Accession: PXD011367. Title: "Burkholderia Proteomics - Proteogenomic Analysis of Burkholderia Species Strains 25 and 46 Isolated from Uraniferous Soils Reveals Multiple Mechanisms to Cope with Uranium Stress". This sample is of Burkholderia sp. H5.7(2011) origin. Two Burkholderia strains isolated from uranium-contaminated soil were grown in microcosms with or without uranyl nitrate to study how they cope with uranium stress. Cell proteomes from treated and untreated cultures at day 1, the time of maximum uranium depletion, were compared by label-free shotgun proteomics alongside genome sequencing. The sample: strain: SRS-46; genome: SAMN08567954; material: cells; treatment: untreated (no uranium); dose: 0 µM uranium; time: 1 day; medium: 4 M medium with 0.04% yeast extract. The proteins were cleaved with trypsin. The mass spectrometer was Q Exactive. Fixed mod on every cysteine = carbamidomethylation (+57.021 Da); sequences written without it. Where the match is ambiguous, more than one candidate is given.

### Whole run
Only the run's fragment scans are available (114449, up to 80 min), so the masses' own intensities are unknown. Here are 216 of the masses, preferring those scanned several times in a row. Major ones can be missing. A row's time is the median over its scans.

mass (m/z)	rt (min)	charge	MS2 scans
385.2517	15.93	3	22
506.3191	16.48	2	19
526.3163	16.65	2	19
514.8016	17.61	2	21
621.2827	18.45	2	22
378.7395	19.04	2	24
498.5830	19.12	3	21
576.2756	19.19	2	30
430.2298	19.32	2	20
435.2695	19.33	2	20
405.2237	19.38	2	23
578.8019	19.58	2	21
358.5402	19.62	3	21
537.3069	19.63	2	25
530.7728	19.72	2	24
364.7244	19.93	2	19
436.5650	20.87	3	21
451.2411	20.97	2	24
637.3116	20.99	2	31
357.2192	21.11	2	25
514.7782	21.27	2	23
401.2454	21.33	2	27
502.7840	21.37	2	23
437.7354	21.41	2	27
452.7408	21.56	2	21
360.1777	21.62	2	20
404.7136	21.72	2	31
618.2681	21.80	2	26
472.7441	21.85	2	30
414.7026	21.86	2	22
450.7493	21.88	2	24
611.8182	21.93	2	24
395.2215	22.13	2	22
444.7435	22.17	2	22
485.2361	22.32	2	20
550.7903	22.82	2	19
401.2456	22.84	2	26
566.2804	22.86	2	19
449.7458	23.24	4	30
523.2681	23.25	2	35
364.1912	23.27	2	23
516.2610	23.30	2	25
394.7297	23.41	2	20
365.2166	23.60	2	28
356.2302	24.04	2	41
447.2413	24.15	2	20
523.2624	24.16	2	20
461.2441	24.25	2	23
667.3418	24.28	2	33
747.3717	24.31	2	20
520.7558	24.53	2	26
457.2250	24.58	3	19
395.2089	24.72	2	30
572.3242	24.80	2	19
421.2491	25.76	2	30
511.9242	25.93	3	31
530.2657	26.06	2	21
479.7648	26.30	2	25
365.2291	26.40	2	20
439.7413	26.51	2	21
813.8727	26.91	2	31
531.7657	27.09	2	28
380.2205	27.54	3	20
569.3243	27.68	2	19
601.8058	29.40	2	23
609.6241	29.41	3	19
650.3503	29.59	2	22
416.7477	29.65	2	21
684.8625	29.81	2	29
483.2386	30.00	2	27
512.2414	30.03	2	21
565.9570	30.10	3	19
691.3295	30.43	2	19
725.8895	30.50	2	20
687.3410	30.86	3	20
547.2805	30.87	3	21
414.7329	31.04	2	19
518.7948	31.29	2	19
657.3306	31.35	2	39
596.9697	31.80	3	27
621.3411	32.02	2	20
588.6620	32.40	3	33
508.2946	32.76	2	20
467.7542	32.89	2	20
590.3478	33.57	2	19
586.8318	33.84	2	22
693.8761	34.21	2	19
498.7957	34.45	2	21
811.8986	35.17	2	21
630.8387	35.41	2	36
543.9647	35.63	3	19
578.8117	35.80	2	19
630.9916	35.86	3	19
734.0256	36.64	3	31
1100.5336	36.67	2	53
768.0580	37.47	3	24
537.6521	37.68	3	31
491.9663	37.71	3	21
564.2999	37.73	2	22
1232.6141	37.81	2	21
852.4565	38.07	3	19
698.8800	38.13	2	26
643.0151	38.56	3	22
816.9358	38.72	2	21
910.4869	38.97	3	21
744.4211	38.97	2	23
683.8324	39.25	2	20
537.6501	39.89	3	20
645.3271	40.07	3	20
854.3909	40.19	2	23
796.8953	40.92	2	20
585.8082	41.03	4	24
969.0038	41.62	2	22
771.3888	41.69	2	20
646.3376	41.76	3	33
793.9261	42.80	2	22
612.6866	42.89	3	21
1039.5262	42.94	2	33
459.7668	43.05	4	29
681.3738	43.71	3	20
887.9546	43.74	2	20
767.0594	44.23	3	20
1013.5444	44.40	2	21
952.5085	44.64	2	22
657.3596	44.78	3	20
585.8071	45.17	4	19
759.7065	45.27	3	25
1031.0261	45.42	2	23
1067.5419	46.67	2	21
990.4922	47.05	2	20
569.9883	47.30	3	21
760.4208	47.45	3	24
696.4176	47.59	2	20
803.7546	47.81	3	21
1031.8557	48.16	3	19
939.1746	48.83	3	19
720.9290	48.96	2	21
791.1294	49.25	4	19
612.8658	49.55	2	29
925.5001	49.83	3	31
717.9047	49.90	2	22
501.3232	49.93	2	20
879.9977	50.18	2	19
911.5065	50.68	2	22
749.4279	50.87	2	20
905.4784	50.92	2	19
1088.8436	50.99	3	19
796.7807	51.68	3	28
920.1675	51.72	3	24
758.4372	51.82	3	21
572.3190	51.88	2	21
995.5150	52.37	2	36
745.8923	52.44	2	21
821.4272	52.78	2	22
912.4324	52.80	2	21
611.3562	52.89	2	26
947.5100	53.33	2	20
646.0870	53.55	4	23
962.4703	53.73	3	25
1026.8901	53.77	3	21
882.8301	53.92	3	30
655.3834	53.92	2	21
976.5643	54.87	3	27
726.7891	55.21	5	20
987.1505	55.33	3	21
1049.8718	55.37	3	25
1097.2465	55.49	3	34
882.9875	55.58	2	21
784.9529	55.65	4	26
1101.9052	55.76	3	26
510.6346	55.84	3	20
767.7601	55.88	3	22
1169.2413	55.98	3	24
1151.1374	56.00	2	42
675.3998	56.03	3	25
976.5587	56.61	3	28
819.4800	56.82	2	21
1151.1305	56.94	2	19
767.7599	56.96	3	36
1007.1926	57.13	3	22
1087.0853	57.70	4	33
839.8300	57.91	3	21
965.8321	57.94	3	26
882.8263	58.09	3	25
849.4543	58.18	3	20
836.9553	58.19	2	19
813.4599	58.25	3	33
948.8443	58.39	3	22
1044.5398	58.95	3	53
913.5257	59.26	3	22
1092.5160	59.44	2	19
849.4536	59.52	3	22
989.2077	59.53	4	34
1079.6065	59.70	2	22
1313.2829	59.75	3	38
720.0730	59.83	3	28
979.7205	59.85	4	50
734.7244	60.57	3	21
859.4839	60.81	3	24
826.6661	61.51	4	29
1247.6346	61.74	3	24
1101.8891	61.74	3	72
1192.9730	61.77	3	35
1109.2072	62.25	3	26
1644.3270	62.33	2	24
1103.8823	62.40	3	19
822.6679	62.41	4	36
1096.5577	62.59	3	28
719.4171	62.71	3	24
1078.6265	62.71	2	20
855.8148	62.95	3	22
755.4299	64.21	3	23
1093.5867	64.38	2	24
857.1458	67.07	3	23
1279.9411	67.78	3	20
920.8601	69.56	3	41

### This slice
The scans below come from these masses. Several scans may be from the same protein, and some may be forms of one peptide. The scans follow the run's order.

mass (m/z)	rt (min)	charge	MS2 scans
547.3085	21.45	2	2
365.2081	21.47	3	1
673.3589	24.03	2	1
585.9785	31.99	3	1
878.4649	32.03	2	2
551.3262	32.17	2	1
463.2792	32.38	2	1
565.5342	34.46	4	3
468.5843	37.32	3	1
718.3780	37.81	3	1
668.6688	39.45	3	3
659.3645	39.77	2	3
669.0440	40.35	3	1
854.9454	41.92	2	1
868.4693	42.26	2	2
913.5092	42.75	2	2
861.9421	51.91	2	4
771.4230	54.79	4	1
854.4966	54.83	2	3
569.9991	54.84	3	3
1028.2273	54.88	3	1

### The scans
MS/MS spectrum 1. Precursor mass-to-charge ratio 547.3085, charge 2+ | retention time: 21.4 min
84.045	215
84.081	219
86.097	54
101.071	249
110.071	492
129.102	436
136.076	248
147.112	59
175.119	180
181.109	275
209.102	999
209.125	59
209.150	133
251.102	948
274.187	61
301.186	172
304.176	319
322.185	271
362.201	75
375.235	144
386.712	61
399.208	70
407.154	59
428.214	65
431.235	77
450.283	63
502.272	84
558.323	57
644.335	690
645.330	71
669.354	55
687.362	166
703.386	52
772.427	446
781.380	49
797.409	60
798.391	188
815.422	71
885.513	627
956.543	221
What it could be:
- HAIKPGDTVR	confident
Fragment matches: 175.12 is y1; 274.19 is y2; 375.24 is y3; 644.34 is y6; 772.43 is y7; 386.71 is y7++; 885.51 is y8; 956.54 is y9; 209.10 is b2; 322.19 is b3; 450.28 is b4; 304.18 is b3-H2O; 181.11 is a2; 84.08 is imm K-NH3; 86.10 is imm L/I; 110.07 is imm H

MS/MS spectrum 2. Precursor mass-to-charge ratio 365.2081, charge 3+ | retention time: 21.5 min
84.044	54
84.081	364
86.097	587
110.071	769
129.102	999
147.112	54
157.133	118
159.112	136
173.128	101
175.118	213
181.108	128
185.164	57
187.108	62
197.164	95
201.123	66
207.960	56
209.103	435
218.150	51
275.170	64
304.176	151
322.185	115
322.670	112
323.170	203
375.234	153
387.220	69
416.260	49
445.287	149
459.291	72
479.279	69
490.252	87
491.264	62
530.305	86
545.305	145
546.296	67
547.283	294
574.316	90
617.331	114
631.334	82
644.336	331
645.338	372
Same neutral mass as scan 1, at another charge and at about the same time. Shared peaks include that scan's b2, b3, y1, y3 and y6.
What it could be:
- HAIKPGDTVR	confident
Fragment matches: 175.12 is y1; 375.23 is y3; 547.28 is y5; 644.34 is y6; 322.67 is y6++; 209.10 is b2; 322.19 is b3; 304.18 is b3-H2O; 530.31 is b5-NH3; 181.11 is a2; 173.13 is int(TV-CO); 201.12 is int(TV); 84.08 is imm K-NH3; 86.10 is imm L/I; 110.07 is imm H

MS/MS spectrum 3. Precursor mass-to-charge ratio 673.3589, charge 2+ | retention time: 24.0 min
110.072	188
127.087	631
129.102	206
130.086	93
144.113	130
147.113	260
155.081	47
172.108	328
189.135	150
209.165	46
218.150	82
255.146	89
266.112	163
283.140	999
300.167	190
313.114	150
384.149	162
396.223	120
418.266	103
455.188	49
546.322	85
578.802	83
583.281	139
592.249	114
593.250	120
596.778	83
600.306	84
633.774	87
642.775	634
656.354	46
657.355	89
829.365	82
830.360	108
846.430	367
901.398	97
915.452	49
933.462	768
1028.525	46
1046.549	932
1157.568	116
What it could be:
- LWLDAADGFPLK	leaning
Fragment matches: 147.11 is y1; 933.46 is y9; 1046.55 is y10; 300.17 is b2; 129.10 is y1-H2O; 130.09 is y1-NH3; 915.45 is y9-H2O; 1028.53 is y10-H2O

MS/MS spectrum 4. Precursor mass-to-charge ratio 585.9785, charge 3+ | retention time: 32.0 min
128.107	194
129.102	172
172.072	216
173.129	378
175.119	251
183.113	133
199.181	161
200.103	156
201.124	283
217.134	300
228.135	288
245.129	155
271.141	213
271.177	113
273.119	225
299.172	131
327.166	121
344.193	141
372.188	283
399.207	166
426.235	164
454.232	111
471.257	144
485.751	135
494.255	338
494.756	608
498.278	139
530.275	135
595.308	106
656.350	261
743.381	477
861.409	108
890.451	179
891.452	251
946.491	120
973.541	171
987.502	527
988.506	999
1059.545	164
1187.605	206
What it could be:
- VTGNVVGAAPFSGTVSHR	confident
Fragment matches: 175.12 is y1; 399.21 is y3; 498.28 is y4; 656.35 is y6; 743.38 is y7; 890.45 is y8; 987.50 is y9; 494.26 is y9++; 201.12 is b2; 372.19 is b4; 471.26 is b5; 183.11 is b2-H2O; 454.23 is b5-NH3; 173.13 is a2; 344.19 is a4; 200.10 is int(GAA); 228.14 is int(VGA); 271.14 is int(GNV); 273.12 is int(TGN); 299.17 is int(VGAA)

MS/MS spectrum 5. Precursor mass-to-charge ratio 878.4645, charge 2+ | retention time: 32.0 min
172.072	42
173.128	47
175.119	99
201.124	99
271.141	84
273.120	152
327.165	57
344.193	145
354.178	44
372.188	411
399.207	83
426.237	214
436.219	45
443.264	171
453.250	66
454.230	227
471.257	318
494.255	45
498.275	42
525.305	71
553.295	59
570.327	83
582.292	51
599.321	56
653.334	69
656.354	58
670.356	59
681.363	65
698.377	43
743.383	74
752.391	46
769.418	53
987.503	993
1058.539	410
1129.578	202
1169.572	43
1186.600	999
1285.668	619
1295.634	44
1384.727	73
The same neutral mass as scan 4, at another charge and at about the same time. Shared peaks include scan 4's b5, y1, y3, y4, y6, y7, y9 and y9++.
What it could be:
- VTGNVVGAAPFSGTVSHR	confident
Fragment matches: 175.12 is y1; 399.21 is y3; 498.28 is y4; 656.35 is y6; 743.38 is y7; 987.50 is y9; 494.26 is y9++; 1058.54 is y10; 1129.58 is y11; 1186.60 is y12; 1285.67 is y13; 1384.73 is y14; 201.12 is b2; 372.19 is b4; 471.26 is b5; 570.33 is b6; 698.38 is b8; 769.42 is b9; 1169.57 is y12-NH3; 354.18 is b4-H2O; 453.25 is b5-H2O; 454.23 is b5-NH3; 553.30 is b6-NH3; 681.36 is b8-NH3; 752.39 is b9-NH3; 173.13 is a2; 344.19 is a4; 443.26 is a5; 172.07 is int(GN); 271.14 is int(GNV); 273.12 is int(TGN)

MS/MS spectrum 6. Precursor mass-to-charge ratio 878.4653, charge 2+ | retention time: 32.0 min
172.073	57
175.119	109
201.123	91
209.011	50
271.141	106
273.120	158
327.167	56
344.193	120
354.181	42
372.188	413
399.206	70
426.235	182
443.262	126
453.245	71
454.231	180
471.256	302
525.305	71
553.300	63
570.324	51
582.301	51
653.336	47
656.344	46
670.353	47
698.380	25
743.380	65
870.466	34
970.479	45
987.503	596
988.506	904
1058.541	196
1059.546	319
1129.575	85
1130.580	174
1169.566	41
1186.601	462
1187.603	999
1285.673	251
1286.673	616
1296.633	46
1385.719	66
The same precursor as scan 5 and at about the same time. Recurring here: scan 5's y3, y6, y7, y9, y10, y11, y12 and y13.
What it could be:
- VTGNVVGAAPFSGTVSHR	confident
Fragment matches: 175.12 is y1; 399.21 is y3; 656.34 is y6; 743.38 is y7; 987.50 is y9; 1058.54 is y10; 1129.58 is y11; 1186.60 is y12; 1285.67 is y13; 201.12 is b2; 372.19 is b4; 471.26 is b5; 570.32 is b6; 698.38 is b8; 582.30 is y5-NH3; 970.48 is y9-NH3; 1169.57 is y12-NH3; 354.18 is b4-H2O; 453.25 is b5-H2O; 454.23 is b5-NH3; 553.30 is b6-NH3; 344.19 is a4; 443.26 is a5; 172.07 is int(GN); 271.14 is int(GNV); 273.12 is int(TGN)

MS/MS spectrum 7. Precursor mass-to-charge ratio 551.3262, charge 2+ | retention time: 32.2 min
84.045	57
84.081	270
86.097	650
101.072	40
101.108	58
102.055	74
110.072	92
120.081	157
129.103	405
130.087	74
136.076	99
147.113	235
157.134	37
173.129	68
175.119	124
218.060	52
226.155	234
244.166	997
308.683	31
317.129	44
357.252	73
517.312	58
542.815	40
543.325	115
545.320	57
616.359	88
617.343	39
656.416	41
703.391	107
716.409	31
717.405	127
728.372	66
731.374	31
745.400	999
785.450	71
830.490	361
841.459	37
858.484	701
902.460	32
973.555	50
What it could be:
- RLQFAELPK	confident
Fragment matches: 147.11 is y1; 244.17 is y2; 357.25 is y3; 545.32 is b4; 616.36 is b5; 308.68 is b5++; 745.40 is b6; 858.48 is b7; 129.10 is y1-H2O; 130.09 is y1-NH3; 226.16 is y2-H2O; 728.37 is b6-NH3; 841.46 is b7-NH3; 717.41 is a6; 830.49 is a7; 542.82 is precursor-NH3++; 84.05 is imm E-H2O; 84.08 is imm K-NH3; 86.10 is imm L/I; 101.07 is imm Q; 101.11 is imm K; 102.06 is imm E; 120.08 is imm F

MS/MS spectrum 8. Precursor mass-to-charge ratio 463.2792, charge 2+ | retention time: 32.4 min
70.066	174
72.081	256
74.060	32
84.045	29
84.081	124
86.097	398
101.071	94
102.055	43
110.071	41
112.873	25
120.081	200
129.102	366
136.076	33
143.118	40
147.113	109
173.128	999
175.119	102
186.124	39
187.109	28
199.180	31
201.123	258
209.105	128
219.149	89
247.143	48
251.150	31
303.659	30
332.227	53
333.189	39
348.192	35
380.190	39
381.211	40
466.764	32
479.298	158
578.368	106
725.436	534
What it could be:
- TVFVFGKK	confident
Fragment matches: 147.11 is y1; 332.23 is y3; 479.30 is y4; 578.37 is y5; 725.44 is y6; 201.12 is b2; 348.19 is b3; 129.10 is y1-H2O; 74.06 is a1; 173.13 is a2; 186.12 is int(GK); 219.15 is int(VF-CO); 247.14 is int(VF); 72.08 is imm V; 84.08 is imm K-NH3; 120.08 is imm F

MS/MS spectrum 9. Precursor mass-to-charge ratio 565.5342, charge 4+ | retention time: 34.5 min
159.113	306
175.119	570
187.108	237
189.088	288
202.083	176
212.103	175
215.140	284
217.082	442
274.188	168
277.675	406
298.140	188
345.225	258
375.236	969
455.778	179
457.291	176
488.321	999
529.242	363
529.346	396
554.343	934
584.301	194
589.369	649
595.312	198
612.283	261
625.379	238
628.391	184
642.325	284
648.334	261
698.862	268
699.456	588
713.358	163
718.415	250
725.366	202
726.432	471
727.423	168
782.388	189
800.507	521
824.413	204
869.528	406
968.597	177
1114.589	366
What it could be: no confident match

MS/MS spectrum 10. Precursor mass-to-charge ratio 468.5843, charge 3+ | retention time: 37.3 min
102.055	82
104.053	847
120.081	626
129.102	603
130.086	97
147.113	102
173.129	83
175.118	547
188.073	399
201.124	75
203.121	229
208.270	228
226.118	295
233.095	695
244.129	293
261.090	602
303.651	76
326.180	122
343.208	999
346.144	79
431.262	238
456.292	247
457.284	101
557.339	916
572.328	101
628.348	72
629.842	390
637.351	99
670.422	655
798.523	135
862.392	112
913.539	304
What it could be:
- MEMVDKLTIPAR	confident
Fragment matches: 175.12 is y1; 343.21 is y3; 456.29 is y4; 557.34 is y5; 670.42 is y6; 798.52 is y7; 913.54 is y8; 572.33 is y10++; 261.09 is b2; 326.18 is y3-NH3; 233.10 is a2; 244.13 is int(DK); 346.14 is int(MVD); 102.06 is imm E; 104.05 is imm M

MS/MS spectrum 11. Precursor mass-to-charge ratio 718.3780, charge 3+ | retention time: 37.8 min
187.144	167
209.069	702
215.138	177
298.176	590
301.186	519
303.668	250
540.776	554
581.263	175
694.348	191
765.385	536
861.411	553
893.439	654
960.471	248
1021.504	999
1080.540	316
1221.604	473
What it could be:
- YRGLLAQDYISKDQAQQR	tentative
Fragment matches: 960.47 is y8; 1080.54 is b9; 540.78 is b9++

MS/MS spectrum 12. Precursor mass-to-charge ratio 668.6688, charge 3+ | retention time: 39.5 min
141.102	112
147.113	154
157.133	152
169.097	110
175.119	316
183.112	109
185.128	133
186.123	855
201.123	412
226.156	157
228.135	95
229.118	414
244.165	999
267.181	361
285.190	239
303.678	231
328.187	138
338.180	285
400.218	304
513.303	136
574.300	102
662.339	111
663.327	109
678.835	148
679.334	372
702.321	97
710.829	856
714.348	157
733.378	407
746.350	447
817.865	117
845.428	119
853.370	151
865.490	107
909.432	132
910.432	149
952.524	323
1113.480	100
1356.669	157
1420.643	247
What it could be:
- GKVDIAPGGYHFM[Oxidation]LEEPK	fairly confident
Fragment matches: 147.11 is y1; 244.17 is y2; 909.43 is y7; 1420.64 is y12; 710.83 is y12++; 746.35 is y13++; 186.12 is b2; 285.19 is b3; 400.22 is b4; 513.30 is b5; 226.16 is y2-H2O; 678.84 is y12-CH4SO++; 702.32 is y12-NH3++; 714.35 is y13-CH4SO++; 169.10 is b2-NH3; 267.18 is b3-H2O; 157.13 is int(IA-CO); 185.13 is int(IA); 201.12 is int(DI-CO); 229.12 is int(DI); 328.19 is int(VDI); 910.43 is y7 iso1

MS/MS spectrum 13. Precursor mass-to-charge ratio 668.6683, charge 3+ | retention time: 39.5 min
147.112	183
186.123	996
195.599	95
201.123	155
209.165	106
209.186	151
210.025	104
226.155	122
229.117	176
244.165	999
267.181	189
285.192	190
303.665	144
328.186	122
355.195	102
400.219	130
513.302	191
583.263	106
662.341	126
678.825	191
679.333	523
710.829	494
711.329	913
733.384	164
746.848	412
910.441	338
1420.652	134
Same precursor as scan 12 and at about the same time. The peaks in common include scan 12's b2, b3, b4, b5, y1, y2, y12 and y12++.
What it could be:
- GKVDIAPGGYHFM[Oxidation]LEEPK	fairly confident
Fragment matches: 147.11 is y1; 244.17 is y2; 1420.65 is y12; 710.83 is y12++; 186.12 is b2; 285.19 is b3; 400.22 is b4; 513.30 is b5; 226.16 is y2-H2O; 355.20 is y3-H2O; 267.18 is b3-H2O; 201.12 is int(DI-CO); 229.12 is int(DI); 328.19 is int(VDI)

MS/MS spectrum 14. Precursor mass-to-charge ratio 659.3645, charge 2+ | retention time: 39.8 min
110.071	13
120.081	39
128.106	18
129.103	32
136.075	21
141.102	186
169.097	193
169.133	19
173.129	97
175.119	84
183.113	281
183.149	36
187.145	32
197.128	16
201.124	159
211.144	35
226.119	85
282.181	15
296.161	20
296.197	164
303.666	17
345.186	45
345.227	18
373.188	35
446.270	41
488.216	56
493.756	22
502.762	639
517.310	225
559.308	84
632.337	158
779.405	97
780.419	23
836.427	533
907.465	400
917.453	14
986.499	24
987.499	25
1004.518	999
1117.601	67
What it could be:
- VTLPAGFDATAVR	confident
Fragment matches: 175.12 is y1; 345.23 is y3; 446.27 is y4; 517.31 is y5; 632.34 is y6; 779.41 is y7; 836.43 is y8; 907.47 is y9; 1004.52 is y10; 502.76 is y10++; 1117.60 is y11; 559.31 is y11++; 201.12 is b2; 986.50 is y10-H2O; 987.50 is y10-NH3; 493.76 is y10-H2O++; 183.11 is b2-H2O; 296.20 is b3-H2O; 173.13 is a2; 141.10 is int(PA-CO); 169.10 is int(PA); 183.15 is int(LP-CO); 211.14 is int(LP); 226.12 is int(PAG); 282.18 is int(LPA); 373.19 is int(PAGF); 488.22 is int(PAGFD); 120.08 is imm F

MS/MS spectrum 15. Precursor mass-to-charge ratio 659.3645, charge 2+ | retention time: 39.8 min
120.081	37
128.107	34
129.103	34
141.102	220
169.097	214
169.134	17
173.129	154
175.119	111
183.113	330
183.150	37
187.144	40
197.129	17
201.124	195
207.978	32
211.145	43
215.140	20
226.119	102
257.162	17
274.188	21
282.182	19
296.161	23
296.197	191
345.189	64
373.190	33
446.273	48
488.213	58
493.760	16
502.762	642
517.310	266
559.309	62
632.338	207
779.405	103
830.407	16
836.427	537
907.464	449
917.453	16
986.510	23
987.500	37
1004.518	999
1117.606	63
Same precursor as scan 14 and at about the same time. Shared peaks include that scan's y6, y7, y8, y9, y10, y10++, y11 and y11++.
What it could be:
- VTLPAGFDATAVR	confident
Fragment matches: 175.12 is y1; 274.19 is y2; 446.27 is y4; 517.31 is y5; 632.34 is y6; 779.41 is y7; 836.43 is y8; 907.46 is y9; 1004.52 is y10; 502.76 is y10++; 1117.61 is y11; 559.31 is y11++; 201.12 is b2; 257.16 is y2-NH3; 986.51 is y10-H2O; 987.50 is y10-NH3; 493.76 is y10-H2O++; 183.11 is b2-H2O; 296.20 is b3-H2O; 173.13 is a2; 141.10 is int(PA-CO); 169.10 is int(PA); 183.15 is int(LP-CO); 187.14 is int(TL-CO); 197.13 is int(TL-H2O); 211.15 is int(LP); 215.14 is int(TL); 226.12 is int(PAG); 282.18 is int(LPA); 373.19 is int(PAGF); 488.21 is int(PAGFD); 120.08 is imm F

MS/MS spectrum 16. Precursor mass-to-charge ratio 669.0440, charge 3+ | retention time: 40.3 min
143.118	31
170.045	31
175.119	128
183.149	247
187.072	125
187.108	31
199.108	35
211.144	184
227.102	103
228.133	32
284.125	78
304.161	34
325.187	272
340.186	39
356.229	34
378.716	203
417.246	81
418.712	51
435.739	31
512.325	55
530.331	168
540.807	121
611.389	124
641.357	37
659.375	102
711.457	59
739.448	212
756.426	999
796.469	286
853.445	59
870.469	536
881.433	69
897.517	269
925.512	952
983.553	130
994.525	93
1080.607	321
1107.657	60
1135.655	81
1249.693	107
What it could be:
- LREIVGAGEPLNPEIIER	confident
Fragment matches: 175.12 is y1; 304.16 is y2; 417.25 is y3; 530.33 is y4; 659.38 is y5; 756.43 is y6; 378.72 is y6++; 870.47 is y7; 435.74 is y7++; 983.55 is y8; 1080.61 is y9; 540.81 is y9++; 512.33 is b4; 611.39 is b5; 739.45 is b7; 796.47 is b8; 925.51 is b9; 1135.66 is b11; 1249.69 is b12; 641.36 is y5-H2O; 853.45 is y7-NH3; 711.46 is a7; 897.52 is a9; 1107.66 is a11; 183.15 is int(PL-CO); 187.07 is int(GE); 199.11 is int(EP-CO); 211.14 is int(PL); 227.10 is int(EP); 228.13 is int(LN); 284.13 is int(GEP); 325.19 is int(PLN); 340.19 is int(EPL)

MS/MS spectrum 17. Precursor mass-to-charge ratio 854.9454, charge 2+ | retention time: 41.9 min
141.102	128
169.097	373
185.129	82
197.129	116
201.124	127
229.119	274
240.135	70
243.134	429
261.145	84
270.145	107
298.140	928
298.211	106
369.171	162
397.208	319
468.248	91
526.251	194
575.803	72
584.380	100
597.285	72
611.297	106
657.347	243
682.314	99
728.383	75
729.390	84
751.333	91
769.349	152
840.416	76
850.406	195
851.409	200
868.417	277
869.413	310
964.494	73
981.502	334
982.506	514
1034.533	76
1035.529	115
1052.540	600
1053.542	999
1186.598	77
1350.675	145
What it could be:
- LTGSHDASVIAPAEVEL	fairly confident
Fragment matches: 261.15 is y2; 657.35 is y6; 728.38 is y7; 682.31 is b7; 769.35 is b8; 868.42 is b9; 981.50 is b10; 1052.54 is b11; 243.13 is y2-H2O; 197.13 is b2-H2O; 751.33 is b8-H2O; 850.41 is b9-H2O; 1034.53 is b11-H2O; 240.14 is int(APA); 298.14 is int(PAE); 397.21 is int(PAEV); 526.25 is int(PAEVE); 851.41 is b9-H2O iso1

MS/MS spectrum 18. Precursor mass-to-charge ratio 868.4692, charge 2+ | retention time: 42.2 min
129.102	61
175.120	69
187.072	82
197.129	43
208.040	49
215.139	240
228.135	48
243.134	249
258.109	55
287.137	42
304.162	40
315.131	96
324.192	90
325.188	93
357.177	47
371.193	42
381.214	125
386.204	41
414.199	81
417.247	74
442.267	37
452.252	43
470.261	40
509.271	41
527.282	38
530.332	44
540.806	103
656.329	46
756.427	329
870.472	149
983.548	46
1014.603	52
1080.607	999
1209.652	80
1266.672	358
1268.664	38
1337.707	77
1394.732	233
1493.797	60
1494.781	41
Compared with scan 16, the neutral mass is about 269.19 Da lighter. The peaks in common include scan 16's y2, y3, y4, y6, y7, y8, y9 and y9++. Moved by the same mass: scan 16's b4 to 243.13 (b2 here), b7 to 470.26 (b5 here), b8 to 527.28 (b6 here), b9 to 656.33 (b7 here).
What it could be:
- EIVGAGEPLNPEIIER	confident
Fragment matches: 175.12 is y1; 304.16 is y2; 417.25 is y3; 530.33 is y4; 756.43 is y6; 870.47 is y7; 983.55 is y8; 1080.61 is y9; 540.81 is y9++; 1209.65 is y10; 1266.67 is y11; 1337.71 is y12; 1394.73 is y13; 1493.80 is y14; 243.13 is b2; 470.26 is b5; 527.28 is b6; 656.33 is b7; 287.14 is y2-NH3; 324.19 is b3-H2O; 381.21 is b4-H2O; 452.25 is b5-H2O; 509.27 is b6-H2O; 215.14 is a2; 442.27 is a5; 187.07 is int(GE); 228.14 is int(LN); 258.11 is int(AGE); 315.13 is int(GAGE); 325.19 is int(PLN)

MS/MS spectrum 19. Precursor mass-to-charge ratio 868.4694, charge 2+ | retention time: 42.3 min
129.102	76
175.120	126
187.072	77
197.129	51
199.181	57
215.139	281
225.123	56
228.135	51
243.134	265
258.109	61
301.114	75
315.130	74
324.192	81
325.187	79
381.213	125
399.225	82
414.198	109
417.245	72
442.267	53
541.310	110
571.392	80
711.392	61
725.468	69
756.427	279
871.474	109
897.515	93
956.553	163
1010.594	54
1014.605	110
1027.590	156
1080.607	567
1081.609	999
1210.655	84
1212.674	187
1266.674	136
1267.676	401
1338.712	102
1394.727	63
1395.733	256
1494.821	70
The same precursor as scan 18 and at about the same time. Shared peaks include that scan's b2, y1, y3, y6, y9, y11 and y13.
What it could be:
- EIVGAGEPLNPEIIER	confident
Fragment matches: 175.12 is y1; 417.25 is y3; 756.43 is y6; 1080.61 is y9; 1266.67 is y11; 1394.73 is y13; 243.13 is b2; 399.23 is b4; 225.12 is b2-H2O; 324.19 is b3-H2O; 381.21 is b4-H2O; 215.14 is a2; 228.14 is int(VGA); 258.11 is int(AGE); 315.13 is int(GAGE); 325.19 is int(PLN)

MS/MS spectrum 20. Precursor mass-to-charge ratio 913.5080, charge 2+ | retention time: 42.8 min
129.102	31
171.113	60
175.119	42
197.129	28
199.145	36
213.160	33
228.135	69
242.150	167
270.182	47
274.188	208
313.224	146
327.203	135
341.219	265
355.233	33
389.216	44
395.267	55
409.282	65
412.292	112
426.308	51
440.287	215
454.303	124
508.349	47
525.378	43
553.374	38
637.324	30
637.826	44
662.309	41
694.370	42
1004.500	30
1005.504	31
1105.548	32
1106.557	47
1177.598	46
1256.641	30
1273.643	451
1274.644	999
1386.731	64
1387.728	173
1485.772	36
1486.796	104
What it could be:
- LGAVVLPATTQLSADDVR	confident
Fragment matches: 175.12 is y1; 274.19 is y2; 389.22 is y3; 662.31 is y6; 1004.50 is y9; 1105.55 is y10; 1273.64 is y12; 637.32 is y12++; 1386.73 is y13; 171.11 is b2; 242.15 is b3; 341.22 is b4; 440.29 is b5; 553.37 is b6; 313.22 is a4; 412.29 is a5; 525.38 is a6; 199.15 is int(VV); 213.16 is int(VL); 228.14 is int(GAV); 270.18 is int(AVV); 327.20 is int(GAVV); 409.28 is int(VVLP); 637.83 is y12++ iso1; 1005.50 is y9 iso1

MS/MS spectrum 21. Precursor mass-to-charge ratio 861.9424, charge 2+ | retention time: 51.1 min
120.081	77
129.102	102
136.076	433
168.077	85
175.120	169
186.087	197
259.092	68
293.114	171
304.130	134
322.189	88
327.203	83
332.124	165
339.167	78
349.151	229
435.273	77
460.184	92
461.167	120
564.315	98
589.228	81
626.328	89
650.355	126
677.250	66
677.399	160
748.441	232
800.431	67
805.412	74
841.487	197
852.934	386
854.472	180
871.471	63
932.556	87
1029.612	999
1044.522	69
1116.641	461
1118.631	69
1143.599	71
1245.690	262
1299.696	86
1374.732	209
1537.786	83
What it could be:
- QGYEESPALALEIFR	confident
Fragment matches: 175.12 is y1; 322.19 is y2; 435.27 is y3; 564.32 is y4; 677.40 is y5; 748.44 is y6; 932.56 is y8; 1029.61 is y9; 1116.64 is y10; 1245.69 is y11; 1374.73 is y12; 1537.79 is y13; 186.09 is b2; 349.15 is b3; 168.08 is b2-H2O; 332.12 is b3-NH3; 460.18 is b4-H2O; 461.17 is b4-NH3; 589.23 is b5-H2O; 677.25 is b6-NH3; 852.93 is precursor-H2O++; 259.09 is int(EE); 293.11 is int(YE); 120.08 is imm F; 136.08 is imm Y

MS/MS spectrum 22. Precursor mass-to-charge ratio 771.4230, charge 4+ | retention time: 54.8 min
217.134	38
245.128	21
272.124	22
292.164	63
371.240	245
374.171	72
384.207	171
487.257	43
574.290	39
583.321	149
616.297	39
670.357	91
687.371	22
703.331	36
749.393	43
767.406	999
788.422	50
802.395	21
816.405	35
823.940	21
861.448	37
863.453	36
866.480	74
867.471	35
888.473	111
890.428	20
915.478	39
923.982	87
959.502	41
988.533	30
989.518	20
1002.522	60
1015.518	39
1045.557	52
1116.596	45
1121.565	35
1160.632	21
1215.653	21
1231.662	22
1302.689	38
What it could be:
- LSPFELESVLIEHPAIAEAAVVPSPDPVR	fairly confident
Fragment matches: 371.24 is y3; 583.32 is y5; 292.16 is y5++; 670.36 is y6; 767.41 is y7; 384.21 is y7++; 866.48 is y8; 863.45 is y17++; 574.29 is b5; 687.37 is b6; 816.41 is b7; 1002.52 is b9; 888.47 is b16++; 988.53 is b18++; 749.39 is y7-H2O; 788.42 is a7; 217.13 is int(PF-CO); 245.13 is int(PF); 272.12 is int(AEA); 374.17 is int(PFE); 487.26 is int(PFEL); 616.30 is int(PFELE); 703.33 is int(PFELES)

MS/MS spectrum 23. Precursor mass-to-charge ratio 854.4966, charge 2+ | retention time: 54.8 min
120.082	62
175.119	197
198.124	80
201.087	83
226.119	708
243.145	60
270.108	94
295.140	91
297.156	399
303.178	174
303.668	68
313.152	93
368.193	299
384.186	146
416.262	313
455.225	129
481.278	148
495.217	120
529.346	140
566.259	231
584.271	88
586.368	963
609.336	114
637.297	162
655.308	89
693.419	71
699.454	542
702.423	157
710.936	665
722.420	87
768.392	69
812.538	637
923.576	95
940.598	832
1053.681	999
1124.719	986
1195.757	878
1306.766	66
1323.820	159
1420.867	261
What it could be:
- EASPQAALQLLGLLQR	confident
Fragment matches: 175.12 is y1; 303.18 is y2; 416.26 is y3; 529.35 is y4; 586.37 is y5; 699.45 is y6; 812.54 is y7; 940.60 is y8; 1053.68 is y9; 1124.72 is y10; 1195.76 is y11; 1323.82 is y12; 1420.87 is y13; 710.94 is y13++; 201.09 is b2; 584.27 is b6; 655.31 is b7; 768.39 is b8; 923.58 is y8-NH3; 702.42 is y13-NH3++; 270.11 is b3-H2O; 495.22 is b5-H2O; 566.26 is b6-H2O; 637.30 is b7-H2O; 198.12 is int(PQ-CO); 226.12 is int(PQ); 295.14 is int(SPQ-H2O); 297.16 is int(PQA); 313.15 is int(SPQ); 368.19 is int(PQAA); 481.28 is int(PQAAL); 609.34 is int(PQAALQ)

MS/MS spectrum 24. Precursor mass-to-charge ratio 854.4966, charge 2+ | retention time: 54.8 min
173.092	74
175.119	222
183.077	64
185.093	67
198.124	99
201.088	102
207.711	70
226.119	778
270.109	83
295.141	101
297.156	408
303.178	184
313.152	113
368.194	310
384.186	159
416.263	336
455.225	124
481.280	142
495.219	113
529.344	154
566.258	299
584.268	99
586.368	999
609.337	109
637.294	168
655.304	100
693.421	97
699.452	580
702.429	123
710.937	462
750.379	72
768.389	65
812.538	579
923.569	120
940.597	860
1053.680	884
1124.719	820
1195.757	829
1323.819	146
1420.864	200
The same precursor as scan 23 and at about the same time. Recurring here: scan 23's y7, y8, y9, y10, y11, y12, y13 and y13++.
What it could be:
- EASPQAALQLLGLLQR	confident
Fragment matches: 175.12 is y1; 303.18 is y2; 416.26 is y3; 529.34 is y4; 586.37 is y5; 699.45 is y6; 812.54 is y7; 940.60 is y8; 1053.68 is y9; 1124.72 is y10; 1195.76 is y11; 1323.82 is y12; 1420.86 is y13; 710.94 is y13++; 201.09 is b2; 584.27 is b6; 655.30 is b7; 768.39 is b8; 923.57 is y8-NH3; 702.43 is y13-NH3++; 183.08 is b2-H2O; 270.11 is b3-H2O; 495.22 is b5-H2O; 566.26 is b6-H2O; 637.29 is b7-H2O; 750.38 is b8-H2O; 173.09 is a2; 185.09 is int(SP); 198.12 is int(PQ-CO); 226.12 is int(PQ); 295.14 is int(SPQ-H2O); 297.16 is int(PQA); 313.15 is int(SPQ); 368.19 is int(PQAA); 384.19 is int(ASPQ); 481.28 is int(PQAAL); 609.34 is int(PQAALQ)

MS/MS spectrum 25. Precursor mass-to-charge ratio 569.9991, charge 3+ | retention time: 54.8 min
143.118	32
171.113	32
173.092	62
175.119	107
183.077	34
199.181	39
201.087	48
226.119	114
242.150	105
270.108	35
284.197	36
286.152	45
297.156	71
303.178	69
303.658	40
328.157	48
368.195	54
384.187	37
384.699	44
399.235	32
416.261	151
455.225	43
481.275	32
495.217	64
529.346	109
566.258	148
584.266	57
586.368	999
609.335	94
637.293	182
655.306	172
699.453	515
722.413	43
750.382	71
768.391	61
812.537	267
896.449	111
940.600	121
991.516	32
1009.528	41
The same neutral mass as scan 23, at another charge and at about the same time. The peaks in common include scan 23's y1, y2, y3, y4, y5, y6, y7 and y8.
What it could be:
- EASPQAALQLLGLLQR	confident
Fragment matches: 175.12 is y1; 303.18 is y2; 416.26 is y3; 529.35 is y4; 586.37 is y5; 699.45 is y6; 812.54 is y7; 940.60 is y8; 201.09 is b2; 584.27 is b6; 655.31 is b7; 768.39 is b8; 896.45 is b9; 1009.53 is b10; 286.15 is y2-NH3; 399.24 is y3-NH3; 183.08 is b2-H2O; 270.11 is b3-H2O; 495.22 is b5-H2O; 566.26 is b6-H2O; 637.29 is b7-H2O; 750.38 is b8-H2O; 991.52 is b10-H2O; 173.09 is a2; 143.12 is int(LG-CO); 171.11 is int(LG); 226.12 is int(PQ); 242.15 is int(LQ); 284.20 is int(LLG); 297.16 is int(PQA); 368.20 is int(PQAA); 384.19 is int(ASPQ); 481.28 is int(PQAAL); 609.34 is int(PQAALQ)

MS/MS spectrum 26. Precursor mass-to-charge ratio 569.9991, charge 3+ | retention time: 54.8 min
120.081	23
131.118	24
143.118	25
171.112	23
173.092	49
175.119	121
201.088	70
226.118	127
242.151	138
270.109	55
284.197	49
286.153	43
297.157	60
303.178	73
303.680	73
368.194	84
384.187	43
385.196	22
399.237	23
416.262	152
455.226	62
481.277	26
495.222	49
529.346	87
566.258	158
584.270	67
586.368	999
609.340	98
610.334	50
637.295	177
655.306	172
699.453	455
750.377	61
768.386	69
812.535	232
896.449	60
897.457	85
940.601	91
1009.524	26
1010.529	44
The same precursor as scan 25 and at about the same time. Shared peaks include scan 25's y1, y2, y3, y4, y5, y6, y7 and y8.
What it could be:
- EASPQAALQLLGLLQR	confident
Fragment matches: 175.12 is y1; 303.18 is y2; 416.26 is y3; 529.35 is y4; 586.37 is y5; 699.45 is y6; 812.54 is y7; 940.60 is y8; 201.09 is b2; 584.27 is b6; 655.31 is b7; 768.39 is b8; 896.45 is b9; 1009.52 is b10; 286.15 is y2-NH3; 399.24 is y3-NH3; 270.11 is b3-H2O; 495.22 is b5-H2O; 566.26 is b6-H2O; 637.30 is b7-H2O; 750.38 is b8-H2O; 173.09 is a2; 143.12 is int(LG-CO); 171.11 is int(LG); 226.12 is int(PQ); 242.15 is int(LQ); 284.20 is int(LLG); 297.16 is int(PQA); 368.19 is int(PQAA); 384.19 is int(ASPQ); 481.28 is int(PQAAL); 609.34 is int(PQAALQ)

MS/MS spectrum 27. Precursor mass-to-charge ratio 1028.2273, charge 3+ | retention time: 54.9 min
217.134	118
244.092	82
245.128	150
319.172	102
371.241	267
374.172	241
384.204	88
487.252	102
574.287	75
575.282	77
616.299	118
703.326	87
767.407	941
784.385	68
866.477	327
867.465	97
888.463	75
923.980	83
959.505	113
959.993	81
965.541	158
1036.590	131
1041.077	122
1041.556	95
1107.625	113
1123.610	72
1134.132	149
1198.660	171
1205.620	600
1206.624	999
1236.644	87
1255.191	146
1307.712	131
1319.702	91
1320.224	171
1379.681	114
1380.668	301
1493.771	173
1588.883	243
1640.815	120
The same neutral mass as scan 22, at another charge and at about the same time. Recurring here: that scan's b5, y3, y7, y7++ and y8.
What it could be:
- LSPFELESVLIEHPAIAEAAVVPSPDPVR	confident
Fragment matches: 371.24 is y3; 767.41 is y7; 384.20 is y7++; 866.48 is y8; 965.54 is y9; 1036.59 is y10; 1107.63 is y11; 1236.64 is y12; 1307.71 is y13; 1588.88 is y16; 1041.08 is y20++; 1134.13 is y22++; 1198.66 is y23++; 1255.19 is y24++; 1319.70 is y25++; 574.29 is b5; 217.13 is int(PF-CO); 245.13 is int(PF); 374.17 is int(PFE); 616.30 is int(PFELE)

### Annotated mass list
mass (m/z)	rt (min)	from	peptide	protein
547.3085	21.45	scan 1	HAIKPGDTVR	Copper chaperone PCu(A)C (A0AAW3NEV6)
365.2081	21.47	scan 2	HAIKPGDTVR	Copper chaperone PCu(A)C (A0AAW3NEV6)
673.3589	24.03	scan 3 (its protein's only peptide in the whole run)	LWLDAADGFPLK (uncertain)	DUF1571 domain-containing protein (A0AA89CIF7), if the peptide is right (rests on one peptide)
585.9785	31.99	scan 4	VTGNVVGAAPFSGTVSHR	DUF2760 domain-containing protein (A0A1B4LKG1)
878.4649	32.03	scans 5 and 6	VTGNVVGAAPFSGTVSHR	DUF2760 domain-containing protein (A0A1B4LKG1)
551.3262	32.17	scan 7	RLQFAELPK	AMP-dependent synthetase (A0AAQ0FGG9)
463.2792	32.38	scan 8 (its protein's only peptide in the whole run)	TVFVFGKK	Fimbrial protein (A0A102SZW3) (rests on one peptide)
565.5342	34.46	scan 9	unlabelled	-
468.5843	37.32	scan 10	MEMVDKLTIPAR	Copper chaperone PCu(A)C (A0AAW3NEV6)
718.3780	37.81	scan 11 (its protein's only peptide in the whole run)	YRGLLAQDYISKDQAQQR (only a guess)	HlyD family efflux transporter periplasmic adaptor subunit (A0AAQ2BQV8), if the peptide is right (rests on one peptide)
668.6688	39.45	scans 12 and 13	GKVDIAPGGYHFM[Oxidation]LEEPK	Copper chaperone PCu(A)C (A0AAW3NEV6)
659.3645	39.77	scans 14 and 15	VTLPAGFDATAVR	DUF2760 domain-containing protein (A0A1B4LKG1)
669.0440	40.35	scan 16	LREIVGAGEPLNPEIIER	AMP-dependent synthetase (A0AAQ0FGG9)
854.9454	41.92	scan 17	LTGSHDASVIAPAEVEL	DUF2760 domain-containing protein (A0A1B4LKG1)
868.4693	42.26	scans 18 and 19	EIVGAGEPLNPEIIER	AMP-dependent synthetase (A0AAQ0FGG9)
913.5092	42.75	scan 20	LGAVVLPATTQLSADDVR	a variant or close relative of AMP-dependent synthetase (A0AAQ0FGG9)
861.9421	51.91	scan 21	QGYEESPALALEIFR	AMP-dependent synthetase (A0AAQ0FGG9)
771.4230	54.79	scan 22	LSPFELESVLIEHPAIAEAAVVPSPDPVR	AMP-dependent synthetase (A0AAQ0FGG9)
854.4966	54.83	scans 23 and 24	EASPQAALQLLGLLQR	DUF2760 domain-containing protein (A0A1B4LKG1)
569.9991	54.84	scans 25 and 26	EASPQAALQLLGLLQR	DUF2760 domain-containing protein (A0A1B4LKG1)
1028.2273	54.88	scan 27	LSPFELESVLIEHPAIAEAAVVPSPDPVR	AMP-dependent synthetase (A0AAQ0FGG9)

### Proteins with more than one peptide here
- Scans 1, 2, 10, 12 and 13: 3 peptides of Copper chaperone PCu(A)C (WK53_06905, A0AAW3NEV6, Burkholderia ubonensis). These scans cover residues 83-122 of its 146 residues.
- Scans 4, 5, 6, 14, 15, 17, 23, 24, 25 and 26: 4 peptides of DUF2760 domain-containing protein (WJ35_21345, A0A1B4LKG1, Burkholderia ubonensis). These scans cover residues 74-89, 142-172 and 184-200 of its 200 residues.
- Scans 7, 16, 18, 19, 20, 21, 22 and 27: 6 peptides of AMP-dependent synthetase (DPR02_09185, A0AAQ0FGG9, Burkholderia cepacia) or of its close relatives.